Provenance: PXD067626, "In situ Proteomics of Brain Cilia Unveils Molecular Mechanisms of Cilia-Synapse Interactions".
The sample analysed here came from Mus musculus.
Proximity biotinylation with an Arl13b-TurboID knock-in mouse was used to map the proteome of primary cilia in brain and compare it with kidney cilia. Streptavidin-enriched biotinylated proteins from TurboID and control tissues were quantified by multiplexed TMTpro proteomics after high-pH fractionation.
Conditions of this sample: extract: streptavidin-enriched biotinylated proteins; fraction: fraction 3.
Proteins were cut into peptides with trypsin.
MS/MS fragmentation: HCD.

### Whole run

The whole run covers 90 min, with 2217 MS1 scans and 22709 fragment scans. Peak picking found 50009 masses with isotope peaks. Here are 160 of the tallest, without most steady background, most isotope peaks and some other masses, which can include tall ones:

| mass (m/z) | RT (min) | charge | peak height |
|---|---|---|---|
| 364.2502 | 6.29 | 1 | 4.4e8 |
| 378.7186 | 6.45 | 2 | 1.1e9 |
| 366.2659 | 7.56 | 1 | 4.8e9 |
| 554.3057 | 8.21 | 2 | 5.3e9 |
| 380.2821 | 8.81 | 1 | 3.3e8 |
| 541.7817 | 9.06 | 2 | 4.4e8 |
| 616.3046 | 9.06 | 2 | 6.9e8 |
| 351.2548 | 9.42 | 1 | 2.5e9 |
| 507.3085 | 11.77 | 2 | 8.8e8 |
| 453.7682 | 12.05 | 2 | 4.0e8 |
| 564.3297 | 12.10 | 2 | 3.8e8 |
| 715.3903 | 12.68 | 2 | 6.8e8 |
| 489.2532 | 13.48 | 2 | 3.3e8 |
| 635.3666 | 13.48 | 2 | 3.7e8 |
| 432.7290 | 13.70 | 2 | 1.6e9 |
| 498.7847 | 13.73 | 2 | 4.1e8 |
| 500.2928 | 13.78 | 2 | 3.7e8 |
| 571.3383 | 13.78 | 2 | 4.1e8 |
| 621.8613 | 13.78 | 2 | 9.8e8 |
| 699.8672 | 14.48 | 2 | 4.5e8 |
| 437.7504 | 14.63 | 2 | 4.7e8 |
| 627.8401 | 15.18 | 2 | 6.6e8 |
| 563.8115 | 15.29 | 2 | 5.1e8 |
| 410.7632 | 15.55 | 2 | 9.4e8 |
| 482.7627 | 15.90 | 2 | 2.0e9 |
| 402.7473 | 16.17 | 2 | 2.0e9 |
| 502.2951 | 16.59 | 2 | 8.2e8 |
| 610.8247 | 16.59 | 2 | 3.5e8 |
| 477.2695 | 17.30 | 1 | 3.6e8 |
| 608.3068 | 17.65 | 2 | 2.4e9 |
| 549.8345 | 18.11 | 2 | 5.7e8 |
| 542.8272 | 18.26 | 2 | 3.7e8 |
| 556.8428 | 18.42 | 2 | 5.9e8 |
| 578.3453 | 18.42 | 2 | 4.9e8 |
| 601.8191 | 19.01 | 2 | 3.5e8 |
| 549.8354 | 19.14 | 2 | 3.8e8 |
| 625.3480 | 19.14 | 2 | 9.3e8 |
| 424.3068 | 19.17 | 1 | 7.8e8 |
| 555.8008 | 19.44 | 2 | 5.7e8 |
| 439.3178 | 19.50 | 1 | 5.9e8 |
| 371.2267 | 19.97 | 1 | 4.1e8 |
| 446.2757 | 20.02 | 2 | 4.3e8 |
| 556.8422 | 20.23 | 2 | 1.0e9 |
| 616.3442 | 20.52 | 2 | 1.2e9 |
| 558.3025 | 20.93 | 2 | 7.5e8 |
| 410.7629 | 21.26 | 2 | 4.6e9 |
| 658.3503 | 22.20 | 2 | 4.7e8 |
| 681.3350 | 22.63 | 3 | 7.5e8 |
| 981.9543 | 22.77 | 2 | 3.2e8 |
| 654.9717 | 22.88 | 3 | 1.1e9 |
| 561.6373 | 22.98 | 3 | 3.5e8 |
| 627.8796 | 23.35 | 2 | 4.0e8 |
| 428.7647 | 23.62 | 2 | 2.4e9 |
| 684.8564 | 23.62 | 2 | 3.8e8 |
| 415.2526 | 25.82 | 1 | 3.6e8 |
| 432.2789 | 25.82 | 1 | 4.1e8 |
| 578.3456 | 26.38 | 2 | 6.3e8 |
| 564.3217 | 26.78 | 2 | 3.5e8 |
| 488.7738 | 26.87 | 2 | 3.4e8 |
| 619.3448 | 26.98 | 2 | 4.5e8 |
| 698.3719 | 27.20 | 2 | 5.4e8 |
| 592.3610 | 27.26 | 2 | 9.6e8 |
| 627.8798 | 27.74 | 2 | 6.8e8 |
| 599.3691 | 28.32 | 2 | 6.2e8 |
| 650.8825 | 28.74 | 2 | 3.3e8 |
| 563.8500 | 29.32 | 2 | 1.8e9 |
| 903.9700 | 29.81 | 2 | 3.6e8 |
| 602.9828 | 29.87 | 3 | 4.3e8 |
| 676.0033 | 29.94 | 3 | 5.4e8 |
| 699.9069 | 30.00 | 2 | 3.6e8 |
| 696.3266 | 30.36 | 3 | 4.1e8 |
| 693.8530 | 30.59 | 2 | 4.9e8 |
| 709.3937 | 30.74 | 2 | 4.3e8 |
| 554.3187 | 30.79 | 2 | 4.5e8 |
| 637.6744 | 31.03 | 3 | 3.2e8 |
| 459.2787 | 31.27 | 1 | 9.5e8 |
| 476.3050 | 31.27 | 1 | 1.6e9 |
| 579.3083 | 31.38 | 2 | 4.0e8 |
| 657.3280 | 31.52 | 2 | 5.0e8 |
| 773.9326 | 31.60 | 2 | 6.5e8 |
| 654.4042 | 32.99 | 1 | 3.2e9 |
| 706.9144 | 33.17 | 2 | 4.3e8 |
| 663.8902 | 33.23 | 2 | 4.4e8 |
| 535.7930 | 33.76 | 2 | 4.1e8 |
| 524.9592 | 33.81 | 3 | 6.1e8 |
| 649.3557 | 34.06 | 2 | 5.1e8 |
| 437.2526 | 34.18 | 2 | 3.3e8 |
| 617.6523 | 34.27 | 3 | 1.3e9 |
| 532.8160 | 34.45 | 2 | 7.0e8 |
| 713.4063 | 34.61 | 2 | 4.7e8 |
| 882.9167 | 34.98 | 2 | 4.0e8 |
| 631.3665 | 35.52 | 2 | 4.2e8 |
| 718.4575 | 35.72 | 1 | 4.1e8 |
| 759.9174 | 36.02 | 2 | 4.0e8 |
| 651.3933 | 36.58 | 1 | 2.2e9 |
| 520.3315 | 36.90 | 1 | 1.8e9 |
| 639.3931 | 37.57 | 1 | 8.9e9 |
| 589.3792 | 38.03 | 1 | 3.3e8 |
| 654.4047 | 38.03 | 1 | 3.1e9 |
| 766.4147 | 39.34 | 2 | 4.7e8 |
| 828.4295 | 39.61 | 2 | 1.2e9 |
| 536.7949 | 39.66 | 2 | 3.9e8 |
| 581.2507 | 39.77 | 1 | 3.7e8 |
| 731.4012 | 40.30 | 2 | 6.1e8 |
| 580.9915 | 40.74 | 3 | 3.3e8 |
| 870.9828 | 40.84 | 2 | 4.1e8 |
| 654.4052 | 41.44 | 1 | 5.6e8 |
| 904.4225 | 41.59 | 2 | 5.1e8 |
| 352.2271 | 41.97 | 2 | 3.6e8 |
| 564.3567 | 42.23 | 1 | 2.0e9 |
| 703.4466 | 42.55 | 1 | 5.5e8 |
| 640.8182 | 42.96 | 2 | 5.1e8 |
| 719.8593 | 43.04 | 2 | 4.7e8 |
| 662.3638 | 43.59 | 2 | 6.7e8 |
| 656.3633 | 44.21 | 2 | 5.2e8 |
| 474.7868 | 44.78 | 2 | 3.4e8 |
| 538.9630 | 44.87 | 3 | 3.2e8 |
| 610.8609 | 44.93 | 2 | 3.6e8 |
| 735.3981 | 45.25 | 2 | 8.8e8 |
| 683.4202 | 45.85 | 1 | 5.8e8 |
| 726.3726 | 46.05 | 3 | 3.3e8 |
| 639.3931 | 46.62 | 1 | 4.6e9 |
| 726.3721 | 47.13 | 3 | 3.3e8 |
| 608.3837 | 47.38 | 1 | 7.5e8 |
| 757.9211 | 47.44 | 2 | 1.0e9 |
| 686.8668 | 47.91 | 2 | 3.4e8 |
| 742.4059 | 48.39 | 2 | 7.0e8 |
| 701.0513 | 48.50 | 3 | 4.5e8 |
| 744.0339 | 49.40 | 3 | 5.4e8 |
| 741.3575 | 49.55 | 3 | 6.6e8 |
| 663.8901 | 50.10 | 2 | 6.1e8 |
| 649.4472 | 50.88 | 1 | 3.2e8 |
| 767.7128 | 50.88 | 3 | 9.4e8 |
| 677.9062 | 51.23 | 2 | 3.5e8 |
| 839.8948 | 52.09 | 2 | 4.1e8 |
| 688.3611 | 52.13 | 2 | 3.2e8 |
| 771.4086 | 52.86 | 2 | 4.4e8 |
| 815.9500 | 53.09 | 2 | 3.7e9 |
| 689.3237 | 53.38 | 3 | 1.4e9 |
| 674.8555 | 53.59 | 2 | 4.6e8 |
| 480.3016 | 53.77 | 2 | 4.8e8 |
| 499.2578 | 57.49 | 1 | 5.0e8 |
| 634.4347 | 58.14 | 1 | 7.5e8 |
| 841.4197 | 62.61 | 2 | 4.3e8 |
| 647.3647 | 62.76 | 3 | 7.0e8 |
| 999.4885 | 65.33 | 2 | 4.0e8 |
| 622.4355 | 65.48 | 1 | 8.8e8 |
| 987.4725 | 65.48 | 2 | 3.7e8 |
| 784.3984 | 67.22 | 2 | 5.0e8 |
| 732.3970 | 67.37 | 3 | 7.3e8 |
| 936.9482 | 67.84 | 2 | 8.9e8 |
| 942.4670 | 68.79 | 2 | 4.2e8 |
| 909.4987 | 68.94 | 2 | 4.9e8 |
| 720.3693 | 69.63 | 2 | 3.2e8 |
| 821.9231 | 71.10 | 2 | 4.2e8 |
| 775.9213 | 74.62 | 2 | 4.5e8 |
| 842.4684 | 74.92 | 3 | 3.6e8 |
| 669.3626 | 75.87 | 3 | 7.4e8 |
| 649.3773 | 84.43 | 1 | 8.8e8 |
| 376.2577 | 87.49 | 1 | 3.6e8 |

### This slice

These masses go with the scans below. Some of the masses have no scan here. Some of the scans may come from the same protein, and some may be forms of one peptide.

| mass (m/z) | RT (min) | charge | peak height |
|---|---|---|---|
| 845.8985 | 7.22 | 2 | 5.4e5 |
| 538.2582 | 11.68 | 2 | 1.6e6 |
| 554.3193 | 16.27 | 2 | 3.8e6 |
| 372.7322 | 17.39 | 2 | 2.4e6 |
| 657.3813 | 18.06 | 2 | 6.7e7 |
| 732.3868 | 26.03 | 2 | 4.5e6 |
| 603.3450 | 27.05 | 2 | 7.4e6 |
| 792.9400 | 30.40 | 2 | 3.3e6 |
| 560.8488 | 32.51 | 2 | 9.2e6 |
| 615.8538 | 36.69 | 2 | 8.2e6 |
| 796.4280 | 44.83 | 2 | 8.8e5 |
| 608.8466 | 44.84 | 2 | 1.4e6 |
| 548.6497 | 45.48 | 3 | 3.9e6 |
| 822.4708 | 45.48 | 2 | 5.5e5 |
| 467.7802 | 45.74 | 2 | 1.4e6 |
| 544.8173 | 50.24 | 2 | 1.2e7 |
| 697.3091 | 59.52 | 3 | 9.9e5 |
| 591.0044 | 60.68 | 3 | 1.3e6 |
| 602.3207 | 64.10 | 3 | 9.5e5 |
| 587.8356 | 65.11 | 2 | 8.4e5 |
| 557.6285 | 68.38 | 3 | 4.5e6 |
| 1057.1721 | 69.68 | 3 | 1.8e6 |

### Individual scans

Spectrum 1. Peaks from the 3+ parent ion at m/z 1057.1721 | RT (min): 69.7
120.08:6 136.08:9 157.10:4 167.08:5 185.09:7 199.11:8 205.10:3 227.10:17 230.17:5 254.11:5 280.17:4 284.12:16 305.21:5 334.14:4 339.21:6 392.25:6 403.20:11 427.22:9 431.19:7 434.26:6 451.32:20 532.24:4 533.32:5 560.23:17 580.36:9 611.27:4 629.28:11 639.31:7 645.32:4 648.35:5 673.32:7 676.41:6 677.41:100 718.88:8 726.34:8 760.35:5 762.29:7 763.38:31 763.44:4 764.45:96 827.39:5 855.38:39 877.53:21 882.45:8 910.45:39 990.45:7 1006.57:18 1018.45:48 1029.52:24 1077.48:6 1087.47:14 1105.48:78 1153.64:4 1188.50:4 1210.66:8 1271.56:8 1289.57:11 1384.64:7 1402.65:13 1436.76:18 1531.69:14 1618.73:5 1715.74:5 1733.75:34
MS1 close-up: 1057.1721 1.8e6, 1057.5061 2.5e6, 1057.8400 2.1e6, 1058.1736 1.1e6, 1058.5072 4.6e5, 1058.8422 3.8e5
Suggested sequence: (+304.21)-SSC(+57.02)SEYSPSIESDPEGFEISPEK(+304.21) [very high]
From: Protein piccolo (Pclo, Q9QYX7)
What each peak is: y3 = 677.41; y4 = 764.45; b7 = 1105.48; b6 = 1018.45; b5 = 855.38; b13 = 1733.75; y5 = 877.53; y1 = 451.32; y6 = 1006.57; y10 = 1436.76; internal PE = 227.10; internal PEGFE = 560.23; internal PEG = 284.12; b7-H2O = 1087.47; b11 = 1531.69; b10 = 1402.65; internal PSIESD = 629.28; b9 = 1289.57; y2 = 580.36; immonium Y = 136.08; internal PSIE = 427.22; b4 = 726.34; y8 = 1210.66; b9-H2O = 1271.56; internal PE-CO = 199.11; y10(2+) = 718.88; internal PEGFEI = 673.32; b3 = 639.31; a6 = 990.45; internal PEGF = 431.19; internal SP = 185.09; b10-H2O = 1384.64; a7 = 1077.48; immonium F = 120.08; y3(2+) = 339.21; b1 = 392.25; internal SP-H2O = 167.08; a5 = 827.39; whole tag = 305.21; b12 = 1618.73; b13-H2O = 1715.74; internal EGF = 334.14; internal SP-CO = 157.10; y7 = 1153.64; internal GF = 205.10

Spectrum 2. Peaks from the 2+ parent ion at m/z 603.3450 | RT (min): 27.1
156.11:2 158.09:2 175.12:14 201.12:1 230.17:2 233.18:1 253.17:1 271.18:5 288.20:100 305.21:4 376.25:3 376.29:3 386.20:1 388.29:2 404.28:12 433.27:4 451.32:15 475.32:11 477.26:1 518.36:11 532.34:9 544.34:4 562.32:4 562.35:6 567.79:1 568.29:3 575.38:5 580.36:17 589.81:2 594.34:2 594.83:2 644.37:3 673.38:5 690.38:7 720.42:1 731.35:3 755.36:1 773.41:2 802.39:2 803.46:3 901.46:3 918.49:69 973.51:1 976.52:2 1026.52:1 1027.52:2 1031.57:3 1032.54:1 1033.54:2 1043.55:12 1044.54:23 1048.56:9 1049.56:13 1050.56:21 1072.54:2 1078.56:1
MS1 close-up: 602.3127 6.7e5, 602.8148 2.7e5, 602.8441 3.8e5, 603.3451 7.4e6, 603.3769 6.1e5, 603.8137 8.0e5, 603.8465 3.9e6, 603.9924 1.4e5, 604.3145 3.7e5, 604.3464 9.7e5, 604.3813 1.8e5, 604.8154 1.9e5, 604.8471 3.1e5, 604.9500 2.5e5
Suggested sequence: (+304.21)-QEQIDIR [very high]
From: Tomoregulin-1 (Tmeff1, Q6PFE7)
What each peak is: y2 = 288.20; b5 = 918.49; y1 = 175.12; b3 = 690.38; y2-NH3 = 271.18; b2 = 562.32; b1 = 433.27; whole tag = 305.21; y5 = 644.37; b4 = 803.46; b5-NH3 = 901.46; b6 = 1031.57; parent-H2O(2+) = 594.34; parent-NH3(2+) = 594.83; y6 = 773.41; y1-NH3 = 158.09; y3-NH3 = 386.20

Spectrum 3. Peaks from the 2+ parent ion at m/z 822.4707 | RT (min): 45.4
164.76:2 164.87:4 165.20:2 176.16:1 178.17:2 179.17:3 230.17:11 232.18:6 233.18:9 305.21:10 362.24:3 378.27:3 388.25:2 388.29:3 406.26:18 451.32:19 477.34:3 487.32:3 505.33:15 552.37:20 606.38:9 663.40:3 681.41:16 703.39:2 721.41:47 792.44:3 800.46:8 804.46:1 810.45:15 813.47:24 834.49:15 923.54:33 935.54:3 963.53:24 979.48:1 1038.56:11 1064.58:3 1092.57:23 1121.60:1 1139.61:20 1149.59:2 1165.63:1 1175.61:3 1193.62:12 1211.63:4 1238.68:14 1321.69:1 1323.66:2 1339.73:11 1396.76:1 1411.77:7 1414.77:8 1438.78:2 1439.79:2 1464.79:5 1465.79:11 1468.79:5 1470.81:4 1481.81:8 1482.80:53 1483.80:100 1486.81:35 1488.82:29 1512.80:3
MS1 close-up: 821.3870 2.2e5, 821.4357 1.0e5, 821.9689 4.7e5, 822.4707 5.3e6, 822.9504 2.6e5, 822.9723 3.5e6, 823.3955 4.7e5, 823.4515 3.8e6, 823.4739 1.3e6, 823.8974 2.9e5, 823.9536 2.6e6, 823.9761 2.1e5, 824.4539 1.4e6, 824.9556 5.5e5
Suggested sequence: (+304.21)-TVTDLEETK(+304.21) [very high]
From: AP-2 complex subunit alpha-2 (Ap2a2, P17427)
What each peak is: b4 = 721.41; y5 = 923.54; b6 = 963.53; parent-H2O(2+) = 813.47; b7 = 1092.57; y7 = 1139.61; y2 = 552.37; y1 = 451.32; b1 = 406.26; y3 = 681.41; b5 = 834.49; b2 = 505.33; y4 = 810.45; y8 = 1238.68; b8 = 1193.62; y6 = 1038.56; whole tag = 305.21; b3 = 606.38; a2 = 477.34; b2-H2O = 487.32; y3-H2O = 663.40; a7 = 1064.58; y4-H2O = 792.44; b8-H2O = 1175.61; a1 = 378.27; a6 = 935.54; b4-H2O = 703.39; y7-H2O = 1121.60; a8 = 1165.63

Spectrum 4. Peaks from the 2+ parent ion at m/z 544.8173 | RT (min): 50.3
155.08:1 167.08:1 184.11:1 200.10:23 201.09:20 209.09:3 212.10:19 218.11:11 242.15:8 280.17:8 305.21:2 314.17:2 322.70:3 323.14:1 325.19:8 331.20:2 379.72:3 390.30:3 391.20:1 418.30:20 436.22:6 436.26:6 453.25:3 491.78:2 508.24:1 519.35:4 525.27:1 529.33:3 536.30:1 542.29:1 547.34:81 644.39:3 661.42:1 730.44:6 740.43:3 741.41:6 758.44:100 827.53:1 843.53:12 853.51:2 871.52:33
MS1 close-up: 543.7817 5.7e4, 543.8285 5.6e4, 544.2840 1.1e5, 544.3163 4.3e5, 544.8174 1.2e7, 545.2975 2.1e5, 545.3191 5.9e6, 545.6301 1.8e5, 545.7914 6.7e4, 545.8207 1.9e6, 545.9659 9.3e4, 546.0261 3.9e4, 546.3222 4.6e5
Suggested sequence: (+304.21)-LEPNLQA [very high]
From: AP-2 complex subunit alpha-2 (Ap2a2, P17427)
What each peak is: b4 = 758.44; b2 = 547.34; b5 = 871.52; y2-H2O = 200.10; y2-NH3 = 201.09; b1 = 418.30; internal PN = 212.10; a5 = 843.53; y2 = 218.11; internal PNL = 325.19; internal LQ = 242.15; b4-NH3 = 741.41; a4 = 730.44; a2 = 519.35; b3 = 644.39; b4-H2O = 740.43; a1 = 390.30; internal PNLQ = 453.25; b2-H2O = 529.33; b5-H2O = 853.51; y3-NH3 = 314.17; y3 = 331.20; whole tag = 305.21; internal PN-CO = 184.11; parent-NH3(2+) = 536.30; y5 = 542.29; y5-NH3 = 525.27

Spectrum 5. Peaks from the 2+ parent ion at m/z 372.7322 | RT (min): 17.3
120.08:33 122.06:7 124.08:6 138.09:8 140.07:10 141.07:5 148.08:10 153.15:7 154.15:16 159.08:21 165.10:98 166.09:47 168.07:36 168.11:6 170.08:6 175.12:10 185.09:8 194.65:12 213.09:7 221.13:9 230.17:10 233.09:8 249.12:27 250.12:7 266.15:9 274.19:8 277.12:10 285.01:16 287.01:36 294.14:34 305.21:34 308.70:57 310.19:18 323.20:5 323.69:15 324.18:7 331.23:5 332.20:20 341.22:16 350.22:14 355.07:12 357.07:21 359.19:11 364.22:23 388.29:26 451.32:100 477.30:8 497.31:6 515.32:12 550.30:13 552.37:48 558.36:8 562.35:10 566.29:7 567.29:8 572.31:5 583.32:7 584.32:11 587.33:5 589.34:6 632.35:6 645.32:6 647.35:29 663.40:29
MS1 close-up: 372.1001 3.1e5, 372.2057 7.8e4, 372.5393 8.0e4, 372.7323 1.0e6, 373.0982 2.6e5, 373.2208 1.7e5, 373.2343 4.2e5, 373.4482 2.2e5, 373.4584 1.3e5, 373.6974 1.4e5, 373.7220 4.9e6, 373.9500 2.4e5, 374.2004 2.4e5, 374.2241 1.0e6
Suggested sequence: not identified

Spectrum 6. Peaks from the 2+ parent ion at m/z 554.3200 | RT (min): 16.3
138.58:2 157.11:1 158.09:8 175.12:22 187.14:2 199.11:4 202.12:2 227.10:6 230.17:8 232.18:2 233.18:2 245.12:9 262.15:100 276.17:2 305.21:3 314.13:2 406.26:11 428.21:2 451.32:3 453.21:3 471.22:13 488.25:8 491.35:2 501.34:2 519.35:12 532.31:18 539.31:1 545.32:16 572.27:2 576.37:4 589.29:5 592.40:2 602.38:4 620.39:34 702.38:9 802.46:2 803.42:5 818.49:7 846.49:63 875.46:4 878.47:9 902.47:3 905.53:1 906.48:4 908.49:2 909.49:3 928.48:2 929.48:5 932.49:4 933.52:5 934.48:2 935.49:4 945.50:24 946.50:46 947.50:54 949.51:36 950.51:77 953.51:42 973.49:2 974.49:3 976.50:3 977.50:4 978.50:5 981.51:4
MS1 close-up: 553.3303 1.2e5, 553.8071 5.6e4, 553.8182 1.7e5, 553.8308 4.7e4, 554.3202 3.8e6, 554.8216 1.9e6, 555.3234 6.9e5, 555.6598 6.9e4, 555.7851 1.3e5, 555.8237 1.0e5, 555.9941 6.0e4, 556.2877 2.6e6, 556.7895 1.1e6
Suggested sequence: (+304.21)-TITPESR [high]
From: Protein piccolo (Pclo, Q9QYX7)
What each peak is: y2 = 262.15; b5 = 846.49; b3 = 620.39; y1 = 175.12; parent-H2O(2+) = 545.32; y4-NH3 = 471.22; b2 = 519.35; b1 = 406.26; y2-NH3 = 245.12; y6 = 702.38; y4 = 488.25; y1-NH3 = 158.09; a5 = 818.49; internal PE = 227.10; b6 = 933.52; y5 = 589.29; b3-H2O = 602.38; internal TP = 199.11; whole tag = 305.21; internal PES = 314.13; y5-NH3 = 572.27; a3 = 592.40; b2-H2O = 501.34; a2 = 491.35; y1-H2O = 157.11; a6 = 905.53

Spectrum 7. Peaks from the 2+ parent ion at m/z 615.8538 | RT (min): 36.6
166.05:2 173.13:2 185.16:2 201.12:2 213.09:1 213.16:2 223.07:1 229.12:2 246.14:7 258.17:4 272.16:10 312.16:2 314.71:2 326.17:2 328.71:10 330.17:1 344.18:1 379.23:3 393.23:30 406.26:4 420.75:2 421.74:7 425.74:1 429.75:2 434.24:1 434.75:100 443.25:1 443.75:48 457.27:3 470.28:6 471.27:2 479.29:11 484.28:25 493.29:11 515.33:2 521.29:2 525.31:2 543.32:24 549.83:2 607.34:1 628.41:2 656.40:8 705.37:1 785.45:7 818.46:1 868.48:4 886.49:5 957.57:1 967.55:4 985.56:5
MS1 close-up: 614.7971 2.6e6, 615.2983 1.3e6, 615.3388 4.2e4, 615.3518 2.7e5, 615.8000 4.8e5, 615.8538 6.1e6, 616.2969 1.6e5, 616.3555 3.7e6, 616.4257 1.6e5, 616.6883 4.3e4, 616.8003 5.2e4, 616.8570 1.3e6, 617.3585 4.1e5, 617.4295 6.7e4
Suggested sequence: (+304.21)-THIETVIN [very high]
From: AP-2 complex subunit alpha-2 (Ap2a2, P17427)
What each peak is: b5-H2O(2+) = 434.75; b5(2+) = 443.75; b4(2+) = 393.23; b6-H2O(2+) = 484.28; b2 = 543.32; b6(2+) = 493.29; b3 = 656.40; b4 = 785.45; y2 = 246.14; b5 = 886.49; b6 = 985.56; b5-H2O = 868.48; b1 = 406.26; b6-H2O = 967.55; b7(2+) = 549.83; a3 = 628.41; internal ETV-H2O = 312.16; internal IET-H2O = 326.17; internal TV = 201.12; b2-H2O = 525.31; internal VI-CO = 185.16; y2-NH3 = 229.12; a2 = 515.33; internal TV-CO = 173.13; internal VI = 213.16; a6 = 957.57; parent-NH3(2+) = 607.34; internal ETV = 330.17; internal IETV = 443.25; internal IET = 344.18

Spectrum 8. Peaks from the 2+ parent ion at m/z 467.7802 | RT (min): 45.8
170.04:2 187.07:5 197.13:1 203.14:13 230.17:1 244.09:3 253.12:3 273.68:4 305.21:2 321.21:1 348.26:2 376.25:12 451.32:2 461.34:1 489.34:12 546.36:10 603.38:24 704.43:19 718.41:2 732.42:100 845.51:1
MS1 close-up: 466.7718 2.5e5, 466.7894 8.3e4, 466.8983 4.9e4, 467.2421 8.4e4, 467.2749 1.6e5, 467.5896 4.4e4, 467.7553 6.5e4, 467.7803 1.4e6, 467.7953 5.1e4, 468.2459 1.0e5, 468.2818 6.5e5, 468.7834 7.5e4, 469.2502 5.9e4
Suggested sequence: (+304.21)-ALGGELA [very high]
From: Protein piccolo (Pclo, Q9QYX7) (or a close relative)
What each peak is: b5 = 732.42; b4 = 603.38; a5 = 704.43; y2 = 203.14; b2 = 489.34; b1 = 376.25; b3 = 546.36; internal GE = 187.07; internal GGE = 244.09; whole tag = 305.21; a1 = 348.26; b6 = 845.51; a2 = 461.34

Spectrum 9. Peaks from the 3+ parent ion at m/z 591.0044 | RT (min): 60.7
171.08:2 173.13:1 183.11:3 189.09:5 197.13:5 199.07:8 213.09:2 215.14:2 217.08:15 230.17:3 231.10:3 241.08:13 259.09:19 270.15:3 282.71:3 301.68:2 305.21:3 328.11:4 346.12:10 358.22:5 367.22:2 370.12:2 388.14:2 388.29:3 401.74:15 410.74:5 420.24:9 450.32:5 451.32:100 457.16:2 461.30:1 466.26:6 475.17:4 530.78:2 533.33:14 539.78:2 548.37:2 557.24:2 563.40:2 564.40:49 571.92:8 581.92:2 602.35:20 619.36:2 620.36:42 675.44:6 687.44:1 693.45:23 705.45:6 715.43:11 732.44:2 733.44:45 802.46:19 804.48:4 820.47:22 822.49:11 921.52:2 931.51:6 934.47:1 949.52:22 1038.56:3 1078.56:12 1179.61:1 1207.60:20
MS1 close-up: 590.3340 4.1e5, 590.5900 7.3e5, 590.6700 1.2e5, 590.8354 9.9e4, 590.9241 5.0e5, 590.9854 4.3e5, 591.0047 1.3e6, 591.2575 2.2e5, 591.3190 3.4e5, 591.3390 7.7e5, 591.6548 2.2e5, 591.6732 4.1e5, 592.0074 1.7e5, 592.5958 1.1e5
Suggested sequence: (+304.21)-DISISEEEIK(+304.21) [very high]
From: Protein piccolo (Pclo, Q9QYX7)
What each peak is: y1 = 451.32; y2 = 564.40; b4 = 733.44; b3 = 620.36; y3 = 693.45; b6 = 949.52; b5 = 820.47; b8 = 1207.60; b3-H2O = 602.35; b5-H2O = 802.46; internal EE = 259.09; internal SE = 217.08; b2 = 533.33; internal EE-H2O = 241.08; b7 = 1078.56; b4-H2O = 715.43; y4 = 822.49; internal SEE = 346.12; b1 = 420.24; internal SE-H2O = 199.07; b6-H2O = 931.51; a4 = 705.45; y3-H2O = 675.44; internal SE-CO = 189.09; y4-H2O = 804.48; internal SEEE = 475.17; internal SEE-H2O = 328.11; y6 = 1038.56; internal EE-CO = 231.10; y2(2+) = 282.71; whole tag = 305.21; internal EEE-H2O = 370.12; internal EEE = 388.14; a6 = 921.52; a8 = 1179.61

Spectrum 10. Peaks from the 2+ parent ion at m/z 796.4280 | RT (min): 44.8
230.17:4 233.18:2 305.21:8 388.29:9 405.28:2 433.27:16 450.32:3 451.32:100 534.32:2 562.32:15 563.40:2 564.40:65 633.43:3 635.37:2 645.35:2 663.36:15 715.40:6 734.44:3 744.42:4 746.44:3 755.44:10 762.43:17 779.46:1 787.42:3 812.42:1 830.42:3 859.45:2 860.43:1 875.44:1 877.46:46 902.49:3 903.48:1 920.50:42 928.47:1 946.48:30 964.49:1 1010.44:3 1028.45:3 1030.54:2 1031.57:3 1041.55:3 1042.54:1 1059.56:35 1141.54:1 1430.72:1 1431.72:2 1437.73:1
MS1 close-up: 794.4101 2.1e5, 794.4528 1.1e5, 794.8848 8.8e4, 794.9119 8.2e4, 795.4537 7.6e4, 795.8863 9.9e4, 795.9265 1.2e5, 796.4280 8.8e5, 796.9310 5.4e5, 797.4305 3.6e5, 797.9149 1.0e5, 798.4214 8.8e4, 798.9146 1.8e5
Suggested sequence: (+304.21)-QETVDC(+47.98)LK(+304.21) [high]
From: Calcium/calmodulin-dependent protein kinase type II subunit alpha (Camk2a, P11798) (or a close relative)
What each peak is: y1 = 451.32; y2 = 564.40; b5 = 877.46; b4 = 762.43; b1 = 433.27; b2 = 562.32; b3 = 663.36; whole tag = 305.21; y3 = 715.40; b4-H2O = 744.42; parent-H2O(2+) = 787.42; b6 = 1028.45; a4 = 734.44; y4 = 830.42; b6-H2O = 1010.44; a2 = 534.32; b5-H2O = 859.45; a1 = 405.28; b3-H2O = 645.35; y6 = 1030.54; a3 = 635.37; b7 = 1141.54; y4-H2O = 812.42; b5-NH3 = 860.43

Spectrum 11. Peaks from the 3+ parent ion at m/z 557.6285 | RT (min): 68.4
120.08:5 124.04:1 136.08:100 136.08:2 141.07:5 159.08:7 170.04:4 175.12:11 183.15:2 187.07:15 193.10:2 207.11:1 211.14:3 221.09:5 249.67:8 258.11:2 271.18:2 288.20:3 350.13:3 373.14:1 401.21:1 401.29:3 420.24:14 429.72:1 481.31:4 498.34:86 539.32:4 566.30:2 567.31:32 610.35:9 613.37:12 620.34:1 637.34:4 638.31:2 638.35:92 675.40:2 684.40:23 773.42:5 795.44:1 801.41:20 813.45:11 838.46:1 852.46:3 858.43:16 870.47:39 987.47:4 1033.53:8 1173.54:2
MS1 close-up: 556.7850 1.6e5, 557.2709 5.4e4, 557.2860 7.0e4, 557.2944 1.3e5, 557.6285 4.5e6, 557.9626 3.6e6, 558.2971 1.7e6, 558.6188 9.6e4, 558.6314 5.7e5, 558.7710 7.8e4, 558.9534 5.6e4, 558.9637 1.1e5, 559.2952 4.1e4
Suggested sequence: (+304.21)-DFAYGEADPLIR [very high]
From: Tubulin--tyrosine ligase-like protein 12 (Ttll12, Q3UDE2)
What each peak is: immonium Y = 136.08; b3 = 638.35; y4 = 498.34; y8 = 870.47; b2 = 567.31; y6 = 684.40; b4 = 801.41; b5 = 858.43; internal GE = 187.07; b1 = 420.24; y5 = 613.37; y1 = 175.12; y7 = 813.45; a3 = 610.35; y9 = 1033.53; y4(2+) = 249.67; internal GE-CO = 159.08; immonium F = 120.08; internal YG = 221.09; a4 = 773.42; b6 = 987.47; a2 = 539.32; y4-NH3 = 481.31; internal YGE = 350.13; y2 = 288.20; y3 = 401.29; internal PL = 211.14; y8-H2O = 852.46; internal PL-CO = 183.15; internal GEA = 258.11; b8 = 1173.54; y2-NH3 = 271.18; internal YG-CO = 193.10; internal GEAD = 373.14; y7-H2O = 795.44; b3-H2O = 620.34

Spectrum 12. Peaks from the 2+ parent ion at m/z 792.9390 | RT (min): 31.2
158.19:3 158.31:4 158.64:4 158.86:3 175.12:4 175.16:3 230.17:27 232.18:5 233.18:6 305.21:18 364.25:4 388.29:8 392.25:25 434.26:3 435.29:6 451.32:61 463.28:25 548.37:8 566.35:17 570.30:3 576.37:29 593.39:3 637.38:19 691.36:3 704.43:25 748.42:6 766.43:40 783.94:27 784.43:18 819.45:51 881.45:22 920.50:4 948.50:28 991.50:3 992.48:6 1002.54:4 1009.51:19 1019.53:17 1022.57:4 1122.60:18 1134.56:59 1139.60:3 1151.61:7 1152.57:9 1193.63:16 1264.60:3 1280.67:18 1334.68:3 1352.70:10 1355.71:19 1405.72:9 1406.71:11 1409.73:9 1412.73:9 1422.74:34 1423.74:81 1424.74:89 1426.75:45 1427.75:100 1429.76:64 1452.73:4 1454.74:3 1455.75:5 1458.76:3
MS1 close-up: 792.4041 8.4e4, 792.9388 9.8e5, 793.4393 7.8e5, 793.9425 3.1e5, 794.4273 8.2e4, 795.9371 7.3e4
Suggested sequence: (+304.21)-SALQDEADK(+304.21) [very high]
From: Protein piccolo (Pclo, Q9QYX7)
What each peak is: y1 = 451.32; b8 = 1134.56; b5 = 819.45; y4 = 766.43; b3 = 576.37; b6 = 948.50; parent-H2O(2+) = 783.94; b1 = 392.25; b4 = 704.43; b2 = 463.28; y5 = 881.45; y3 = 637.38; y6 = 1009.51; parent-NH3(2+) = 784.43; y7 = 1122.60; whole tag = 305.21; b7 = 1019.53; y2 = 566.35; y8 = 1193.63; a3 = 548.37; y6-NH3 = 992.48; y4-H2O = 748.42; a2 = 435.29; a1 = 364.25; a6 = 920.50; y6-H2O = 991.50

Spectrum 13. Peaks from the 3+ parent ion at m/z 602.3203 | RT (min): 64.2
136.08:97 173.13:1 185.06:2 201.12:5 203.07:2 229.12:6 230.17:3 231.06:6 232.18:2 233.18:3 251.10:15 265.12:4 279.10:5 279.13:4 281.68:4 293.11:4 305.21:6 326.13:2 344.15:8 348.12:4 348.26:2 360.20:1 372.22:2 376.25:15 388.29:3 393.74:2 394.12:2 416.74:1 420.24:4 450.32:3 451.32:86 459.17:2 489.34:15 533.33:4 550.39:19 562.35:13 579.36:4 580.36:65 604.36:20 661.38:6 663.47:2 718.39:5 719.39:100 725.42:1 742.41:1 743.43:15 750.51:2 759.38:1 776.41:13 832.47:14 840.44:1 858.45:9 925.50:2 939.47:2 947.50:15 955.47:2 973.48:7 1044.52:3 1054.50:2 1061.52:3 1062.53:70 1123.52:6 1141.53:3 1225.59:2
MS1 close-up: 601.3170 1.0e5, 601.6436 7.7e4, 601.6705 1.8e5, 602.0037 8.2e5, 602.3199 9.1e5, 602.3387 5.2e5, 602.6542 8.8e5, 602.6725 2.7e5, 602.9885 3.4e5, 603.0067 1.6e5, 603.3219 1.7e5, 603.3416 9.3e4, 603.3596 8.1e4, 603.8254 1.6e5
Suggested sequence: (+304.21)-ALDDLDDYEK(+304.21) [very high]
From: Tubulin--tyrosine ligase-like protein 12 (Ttll12, Q3UDE2)
What each peak is: b4 = 719.39; immonium Y = 136.08; y1 = 451.32; b7 = 1062.53; y2 = 580.36; b3 = 604.36; b2 = 489.34; y3 = 743.43; b1 = 376.25; internal DY-CO = 251.10; b6 = 947.50; b5 = 832.47; y2-H2O = 562.35; y4 = 858.45; internal LDD = 344.15; y5 = 973.48; internal LD = 229.12; whole tag = 305.21; internal DD = 231.06; internal LD-CO = 201.12; internal DY = 279.10; internal YE-CO = 265.12; internal YE = 293.11; y2-H2O(2+) = 281.68; b7-H2O = 1044.52; internal DD-CO = 203.07; y5-H2O = 955.47; internal DDLD = 459.17; y3(2+) = 372.22; a1 = 348.26; b8 = 1225.59; internal DDY = 394.12; y4-H2O = 840.44; y3-H2O = 725.42

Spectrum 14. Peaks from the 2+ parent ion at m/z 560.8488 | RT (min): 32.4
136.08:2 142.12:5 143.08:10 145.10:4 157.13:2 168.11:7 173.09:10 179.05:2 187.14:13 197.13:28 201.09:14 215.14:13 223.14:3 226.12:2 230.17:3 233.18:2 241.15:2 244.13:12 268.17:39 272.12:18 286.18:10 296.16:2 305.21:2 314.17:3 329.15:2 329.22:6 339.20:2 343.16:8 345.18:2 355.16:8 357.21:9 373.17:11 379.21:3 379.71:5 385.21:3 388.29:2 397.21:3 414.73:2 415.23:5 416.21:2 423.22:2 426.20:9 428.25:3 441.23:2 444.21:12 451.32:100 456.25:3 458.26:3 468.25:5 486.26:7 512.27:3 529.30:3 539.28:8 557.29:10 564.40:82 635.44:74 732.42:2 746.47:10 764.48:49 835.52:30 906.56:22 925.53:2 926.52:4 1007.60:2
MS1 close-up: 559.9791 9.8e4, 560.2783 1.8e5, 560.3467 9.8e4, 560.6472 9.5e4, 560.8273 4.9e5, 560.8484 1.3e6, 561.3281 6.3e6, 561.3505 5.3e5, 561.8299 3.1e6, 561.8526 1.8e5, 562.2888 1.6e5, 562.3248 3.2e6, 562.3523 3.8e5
Suggested sequence: ITAAEALK(+304.21) [very high]
From: Calcium/calmodulin-dependent protein kinase type II subunit alpha (Camk2a, P11798)
What each peak is: y1 = 451.32; y2 = 564.40; y3 = 635.44; y4 = 764.48; b3-H2O = 268.17; y5 = 835.52; b2-H2O = 197.13; y6 = 906.56; internal AAE = 272.12; internal AE = 201.09; a2 = 187.14; b2 = 215.14; internal TAA = 244.13; internal TAAE = 373.17; b6 = 557.29; internal TA = 173.09; internal AA = 143.08; b3 = 286.18; y4-H2O = 746.47; b4 = 357.21; b6-H2O = 539.28; internal AAEA = 343.16; b5 = 486.26; a4 = 329.22; b5-H2O = 468.25; internal TA-CO = 145.10; internal AEAL = 385.21; internal EAL = 314.17; a6 = 529.30; a5 = 458.26; whole tag = 305.21; internal TAA-H2O = 226.12; y7 = 1007.60; b4-H2O = 339.20; internal EAL-H2O = 296.16

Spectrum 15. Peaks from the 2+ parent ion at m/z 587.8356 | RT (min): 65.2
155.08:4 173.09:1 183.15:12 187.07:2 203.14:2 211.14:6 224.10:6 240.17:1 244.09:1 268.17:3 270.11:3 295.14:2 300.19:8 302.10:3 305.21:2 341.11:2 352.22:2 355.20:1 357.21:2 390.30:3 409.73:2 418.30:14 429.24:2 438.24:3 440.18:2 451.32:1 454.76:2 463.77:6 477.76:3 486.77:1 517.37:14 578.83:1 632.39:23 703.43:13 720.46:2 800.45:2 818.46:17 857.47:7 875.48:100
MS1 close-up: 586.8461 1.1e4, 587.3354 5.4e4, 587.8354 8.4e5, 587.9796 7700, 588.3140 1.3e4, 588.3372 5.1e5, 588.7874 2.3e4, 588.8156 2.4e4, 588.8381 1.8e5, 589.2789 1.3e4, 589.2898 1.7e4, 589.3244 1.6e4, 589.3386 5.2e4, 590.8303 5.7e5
Suggested sequence: (+304.21)-LVDADGPLA [very high]
From: Disintegrin and metalloproteinase domain-containing protein 10 (Adam10, O35598)
What each peak is: b6 = 875.48; b3 = 632.39; b5 = 818.46; b2 = 517.37; b1 = 418.30; b4 = 703.43; internal PL-CO = 183.15; y3 = 300.19; b6-H2O = 857.47; internal PL = 211.14; internal GP = 155.08; internal DGP = 270.11; a1 = 390.30; internal GPL = 268.17; internal DAD = 302.10; internal DA = 187.07; b5-H2O = 800.45; y4 = 357.21; y2 = 203.14; whole tag = 305.21; internal ADG = 244.09; parent-H2O(2+) = 578.83

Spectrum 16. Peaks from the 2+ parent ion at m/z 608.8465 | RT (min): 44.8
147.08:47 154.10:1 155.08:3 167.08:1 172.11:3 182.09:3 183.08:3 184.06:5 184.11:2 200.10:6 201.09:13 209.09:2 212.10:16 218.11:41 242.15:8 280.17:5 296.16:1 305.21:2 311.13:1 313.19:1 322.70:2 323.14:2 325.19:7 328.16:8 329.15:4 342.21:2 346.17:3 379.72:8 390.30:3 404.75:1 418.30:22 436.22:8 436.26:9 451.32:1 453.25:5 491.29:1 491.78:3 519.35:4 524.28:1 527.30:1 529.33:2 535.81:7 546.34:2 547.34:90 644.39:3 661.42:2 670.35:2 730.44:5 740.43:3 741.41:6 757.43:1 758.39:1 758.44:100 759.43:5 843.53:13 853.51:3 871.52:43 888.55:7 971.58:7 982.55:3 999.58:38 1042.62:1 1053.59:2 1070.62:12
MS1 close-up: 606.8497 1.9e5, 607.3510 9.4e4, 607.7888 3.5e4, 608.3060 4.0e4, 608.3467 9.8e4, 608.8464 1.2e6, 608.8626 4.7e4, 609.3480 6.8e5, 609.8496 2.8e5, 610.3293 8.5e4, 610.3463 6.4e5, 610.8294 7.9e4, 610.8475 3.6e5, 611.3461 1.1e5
Compared with scan 4, this peptide measures about 128.06 Da heavier. Shared peaks include that scan's b1, b2, b3, b4 and b5. Moved by the same mass: that scan's y2 to 346.17 (y3 here), y5 to 670.35 (y6 here).
Suggested sequence: (+304.21)-LEPNLQAQ [very high]
From: AP-2 complex subunit alpha-2 (Ap2a2, P17427)
What each peak is: b4 = 758.44; b2 = 547.34; y1 = 147.08; b5 = 871.52; y2 = 218.11; b6 = 999.58; b1 = 418.30; internal PN = 212.10; y2-NH3 = 201.09; a5 = 843.53; b7 = 1070.62; internal LQ = 242.15; y3-H2O = 328.16; internal PNL = 325.19; a6 = 971.58; b4-NH3 = 741.41; y2-H2O = 200.10; a4 = 730.44; internal PNLQ = 453.25; a2 = 519.35; y3-NH3 = 329.15; b4-H2O = 740.43; a1 = 390.30; b3 = 644.39; b6-NH3 = 982.55; y3 = 346.17; b5-H2O = 853.51; whole tag = 305.21; b2-H2O = 529.33; y6 = 670.35; b7-NH3 = 1053.59; internal PN-CO = 184.11; a7 = 1042.62; internal LQA = 313.19; internal PNLQA = 524.28

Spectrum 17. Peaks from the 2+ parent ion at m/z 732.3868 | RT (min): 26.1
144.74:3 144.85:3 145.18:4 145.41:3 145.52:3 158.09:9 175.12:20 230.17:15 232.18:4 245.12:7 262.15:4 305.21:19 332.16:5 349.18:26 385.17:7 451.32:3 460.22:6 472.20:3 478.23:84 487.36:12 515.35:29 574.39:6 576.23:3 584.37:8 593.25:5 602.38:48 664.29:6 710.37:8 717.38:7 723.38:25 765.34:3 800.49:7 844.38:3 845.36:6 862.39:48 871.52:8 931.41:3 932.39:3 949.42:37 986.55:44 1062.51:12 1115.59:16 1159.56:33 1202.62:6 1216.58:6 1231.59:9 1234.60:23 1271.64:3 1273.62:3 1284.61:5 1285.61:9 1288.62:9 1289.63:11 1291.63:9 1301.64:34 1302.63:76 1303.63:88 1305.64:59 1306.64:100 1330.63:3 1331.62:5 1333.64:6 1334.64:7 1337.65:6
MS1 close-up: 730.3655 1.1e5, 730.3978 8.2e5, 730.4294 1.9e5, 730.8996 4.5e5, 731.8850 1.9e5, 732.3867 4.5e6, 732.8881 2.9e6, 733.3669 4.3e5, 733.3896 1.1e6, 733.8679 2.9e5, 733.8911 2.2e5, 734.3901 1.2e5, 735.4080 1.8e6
Suggested sequence: (+304.21)-PLSPTADESSR [very high]
From: Protein piccolo (Pclo, Q9QYX7)
What each peak is: y4 = 478.23; b3 = 602.38; y8 = 862.39; b7 = 986.55; y9 = 949.42; b2 = 515.35; y3 = 349.18; parent-H2O(2+) = 723.38; y1 = 175.12; whole tag = 305.21; b8 = 1115.59; a2 = 487.36; y10 = 1062.51; y1-NH3 = 158.09; b3-H2O = 584.37; b6 = 871.52; internal PTAD = 385.17; b5 = 800.49; y2-NH3 = 245.12; b9 = 1202.62; a3 = 574.39; y8-NH3 = 845.36; y4-H2O = 460.22; y6 = 664.29; y3-NH3 = 332.16; y5 = 593.25; y2 = 262.15; y7 = 765.34; b10-H2O = 1271.64; y5-NH3 = 576.23; y9-NH3 = 932.39; y9-H2O = 931.41; y8-H2O = 844.38

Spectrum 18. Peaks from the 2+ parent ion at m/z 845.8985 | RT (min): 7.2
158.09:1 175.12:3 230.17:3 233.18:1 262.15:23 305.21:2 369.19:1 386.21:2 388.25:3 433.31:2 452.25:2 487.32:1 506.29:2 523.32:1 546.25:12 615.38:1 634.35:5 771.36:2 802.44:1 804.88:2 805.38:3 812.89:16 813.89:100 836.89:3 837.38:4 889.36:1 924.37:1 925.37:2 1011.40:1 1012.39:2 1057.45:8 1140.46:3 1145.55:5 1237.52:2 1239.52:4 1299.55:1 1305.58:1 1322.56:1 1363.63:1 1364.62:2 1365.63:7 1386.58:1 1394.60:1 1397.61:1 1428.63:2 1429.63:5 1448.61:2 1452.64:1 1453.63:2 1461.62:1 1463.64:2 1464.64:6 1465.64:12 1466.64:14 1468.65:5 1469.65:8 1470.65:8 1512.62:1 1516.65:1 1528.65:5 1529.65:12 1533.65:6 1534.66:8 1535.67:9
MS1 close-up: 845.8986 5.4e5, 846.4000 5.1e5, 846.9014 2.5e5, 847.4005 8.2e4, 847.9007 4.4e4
Suggested sequence: (+304.21)-SNQPAGGGGDC(+57.02)PGGR [high]
From: Tomoregulin-1 (Tmeff1, Q6PFE7)
What each peak is: y5 = 546.25; y12 = 1057.45; b10 = 1145.55; b3 = 634.35; parent-NH3(2+) = 837.38; y1 = 175.12; parent-H2O(2+) = 836.89; whole tag = 305.21; y4 = 386.21; b2 = 506.29; y4-NH3 = 369.19; b11 = 1305.58; b5 = 802.44; y1-NH3 = 158.09; y10 = 889.36; y14 = 1299.55

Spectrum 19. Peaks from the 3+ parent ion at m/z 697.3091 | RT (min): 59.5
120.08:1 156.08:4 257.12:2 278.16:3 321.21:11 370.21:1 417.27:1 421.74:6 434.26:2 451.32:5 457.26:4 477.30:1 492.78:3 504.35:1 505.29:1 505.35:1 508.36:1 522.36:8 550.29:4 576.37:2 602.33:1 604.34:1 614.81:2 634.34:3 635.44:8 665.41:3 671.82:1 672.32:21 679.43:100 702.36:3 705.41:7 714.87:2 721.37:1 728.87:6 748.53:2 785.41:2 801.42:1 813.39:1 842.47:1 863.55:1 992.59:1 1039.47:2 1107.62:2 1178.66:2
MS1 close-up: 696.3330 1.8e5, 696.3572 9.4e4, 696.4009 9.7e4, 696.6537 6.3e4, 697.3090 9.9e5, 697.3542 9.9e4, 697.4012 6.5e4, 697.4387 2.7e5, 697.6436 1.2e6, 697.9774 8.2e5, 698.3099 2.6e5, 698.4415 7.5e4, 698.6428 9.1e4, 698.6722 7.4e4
Suggested sequence: no peptide assigned

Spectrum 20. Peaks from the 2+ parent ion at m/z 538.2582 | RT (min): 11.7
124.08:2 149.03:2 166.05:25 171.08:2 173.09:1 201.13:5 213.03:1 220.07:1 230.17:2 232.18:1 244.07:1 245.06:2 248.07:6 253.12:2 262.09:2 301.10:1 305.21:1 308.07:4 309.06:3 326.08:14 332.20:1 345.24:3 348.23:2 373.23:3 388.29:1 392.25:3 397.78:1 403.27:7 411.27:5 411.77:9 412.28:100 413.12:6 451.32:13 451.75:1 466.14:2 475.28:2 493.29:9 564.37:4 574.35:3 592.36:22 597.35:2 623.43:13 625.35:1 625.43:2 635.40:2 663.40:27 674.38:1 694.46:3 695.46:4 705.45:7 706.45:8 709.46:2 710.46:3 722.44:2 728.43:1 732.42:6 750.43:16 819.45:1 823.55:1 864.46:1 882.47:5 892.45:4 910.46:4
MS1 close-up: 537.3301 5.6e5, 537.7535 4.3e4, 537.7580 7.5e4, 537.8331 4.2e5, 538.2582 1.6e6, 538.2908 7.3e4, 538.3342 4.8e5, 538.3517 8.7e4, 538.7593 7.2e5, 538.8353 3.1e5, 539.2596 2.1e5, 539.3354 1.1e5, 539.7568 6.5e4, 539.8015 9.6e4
Suggested sequence: (+304.21)-STVASC(+57.02)M(+15.99) [very high]
From: Calcium/calmodulin-dependent protein kinase type II subunit alpha (Camk2a, P11798)
What each peak is: b4 = 663.40; y1 = 166.05; b3 = 592.36; b5 = 750.43; y2 = 326.08; b2 = 493.29; b5-H2O = 732.42; y3 = 413.12; a6 = 882.47; b6-H2O = 892.45; a3 = 564.37; y2-H2O = 308.07; b6 = 910.46; b1 = 392.25; b3-H2O = 574.35; a5 = 722.44; b2-H2O = 475.28; y2-CH4SO = 262.09; a4 = 635.40; y4-H2O = 466.14; whole tag = 305.21

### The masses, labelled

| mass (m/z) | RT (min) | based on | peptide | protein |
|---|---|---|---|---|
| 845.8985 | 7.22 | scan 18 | (+304.21)-SNQPAGGGGDC(+57.02)PGGR | Tmeff1 |
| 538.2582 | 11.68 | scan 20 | (+304.21)-STVASC(+57.02)M(+15.99) | Camk2a |
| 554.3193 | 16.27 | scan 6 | (+304.21)-TITPESR | Pclo |
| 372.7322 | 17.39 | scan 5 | unassigned | - |
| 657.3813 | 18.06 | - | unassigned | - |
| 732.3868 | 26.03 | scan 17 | (+304.21)-PLSPTADESSR | Pclo |
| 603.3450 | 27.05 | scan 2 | (+304.21)-QEQIDIR | Tmeff1 |
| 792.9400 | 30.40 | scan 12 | (+304.21)-SALQDEADK(+304.21) | Pclo |
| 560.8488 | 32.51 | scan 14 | ITAAEALK(+304.21) | Camk2a |
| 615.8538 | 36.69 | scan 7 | (+304.21)-THIETVIN | Ap2a2 |
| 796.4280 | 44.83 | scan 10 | (+304.21)-QETVDC(+47.98)LK(+304.21) | Camk2a (or a close relative) |
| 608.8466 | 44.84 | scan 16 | (+304.21)-LEPNLQAQ | Ap2a2 |
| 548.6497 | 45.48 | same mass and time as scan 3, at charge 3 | (+304.21)-TVTDLEETK(+304.21) | Ap2a2 |
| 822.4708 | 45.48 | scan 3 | (+304.21)-TVTDLEETK(+304.21) | Ap2a2 |
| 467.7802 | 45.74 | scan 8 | (+304.21)-ALGGELA | Pclo (or a close relative) |
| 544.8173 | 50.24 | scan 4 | (+304.21)-LEPNLQA | Ap2a2 |
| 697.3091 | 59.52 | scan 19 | unassigned | - |
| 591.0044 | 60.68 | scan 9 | (+304.21)-DISISEEEIK(+304.21) | Pclo |
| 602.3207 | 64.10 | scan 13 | (+304.21)-ALDDLDDYEK(+304.21) | Ttll12 |
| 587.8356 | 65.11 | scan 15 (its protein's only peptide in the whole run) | (+304.21)-LVDADGPLA | Adam10 (rests on one peptide) |
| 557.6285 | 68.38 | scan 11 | (+304.21)-DFAYGEADPLIR | Ttll12 |
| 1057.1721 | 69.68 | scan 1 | (+304.21)-SSC(+57.02)SEYSPSIESDPEGFEISPEK(+304.21) | Pclo |

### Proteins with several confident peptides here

- Scans 1, 6, 8, 9, 12 and 17: 6 peptides of Protein piccolo (Pclo, Q9QYX7). These scans cover residues 588-594, 1396-1405, 1789-1811, 2184-2190, 3614-3624 and 4201-4209 of its 5068 residues. 1 of the peptides could also come from a close relative.
- Scans 2 and 18: 2 peptides of Tomoregulin-1 (Tmeff1, Q6PFE7). These scans cover residues 37-51 and 216-222 of its 372 residues.
- Scans 3, 4, 7 and 16: 4 peptides of AP-2 complex subunit alpha-2 (Ap2a2, P17427). These scans cover residues 367-374, 623-631 and 906-913 of its 938 residues.
- Scans 10, 14 and 20: 3 peptides of Calcium/calmodulin-dependent protein kinase type II subunit alpha (Camk2a, P11798). These scans cover residues 260-267, 275-281 and 284-291 of its 478 residues. 1 of the peptides could also come from a close relative.
- Scans 11 and 13: 2 peptides of Tubulin--tyrosine ligase-like protein 12 (Ttll12, Q3UDE2). These scans cover residues 236-247 and 496-505 of its 639 residues.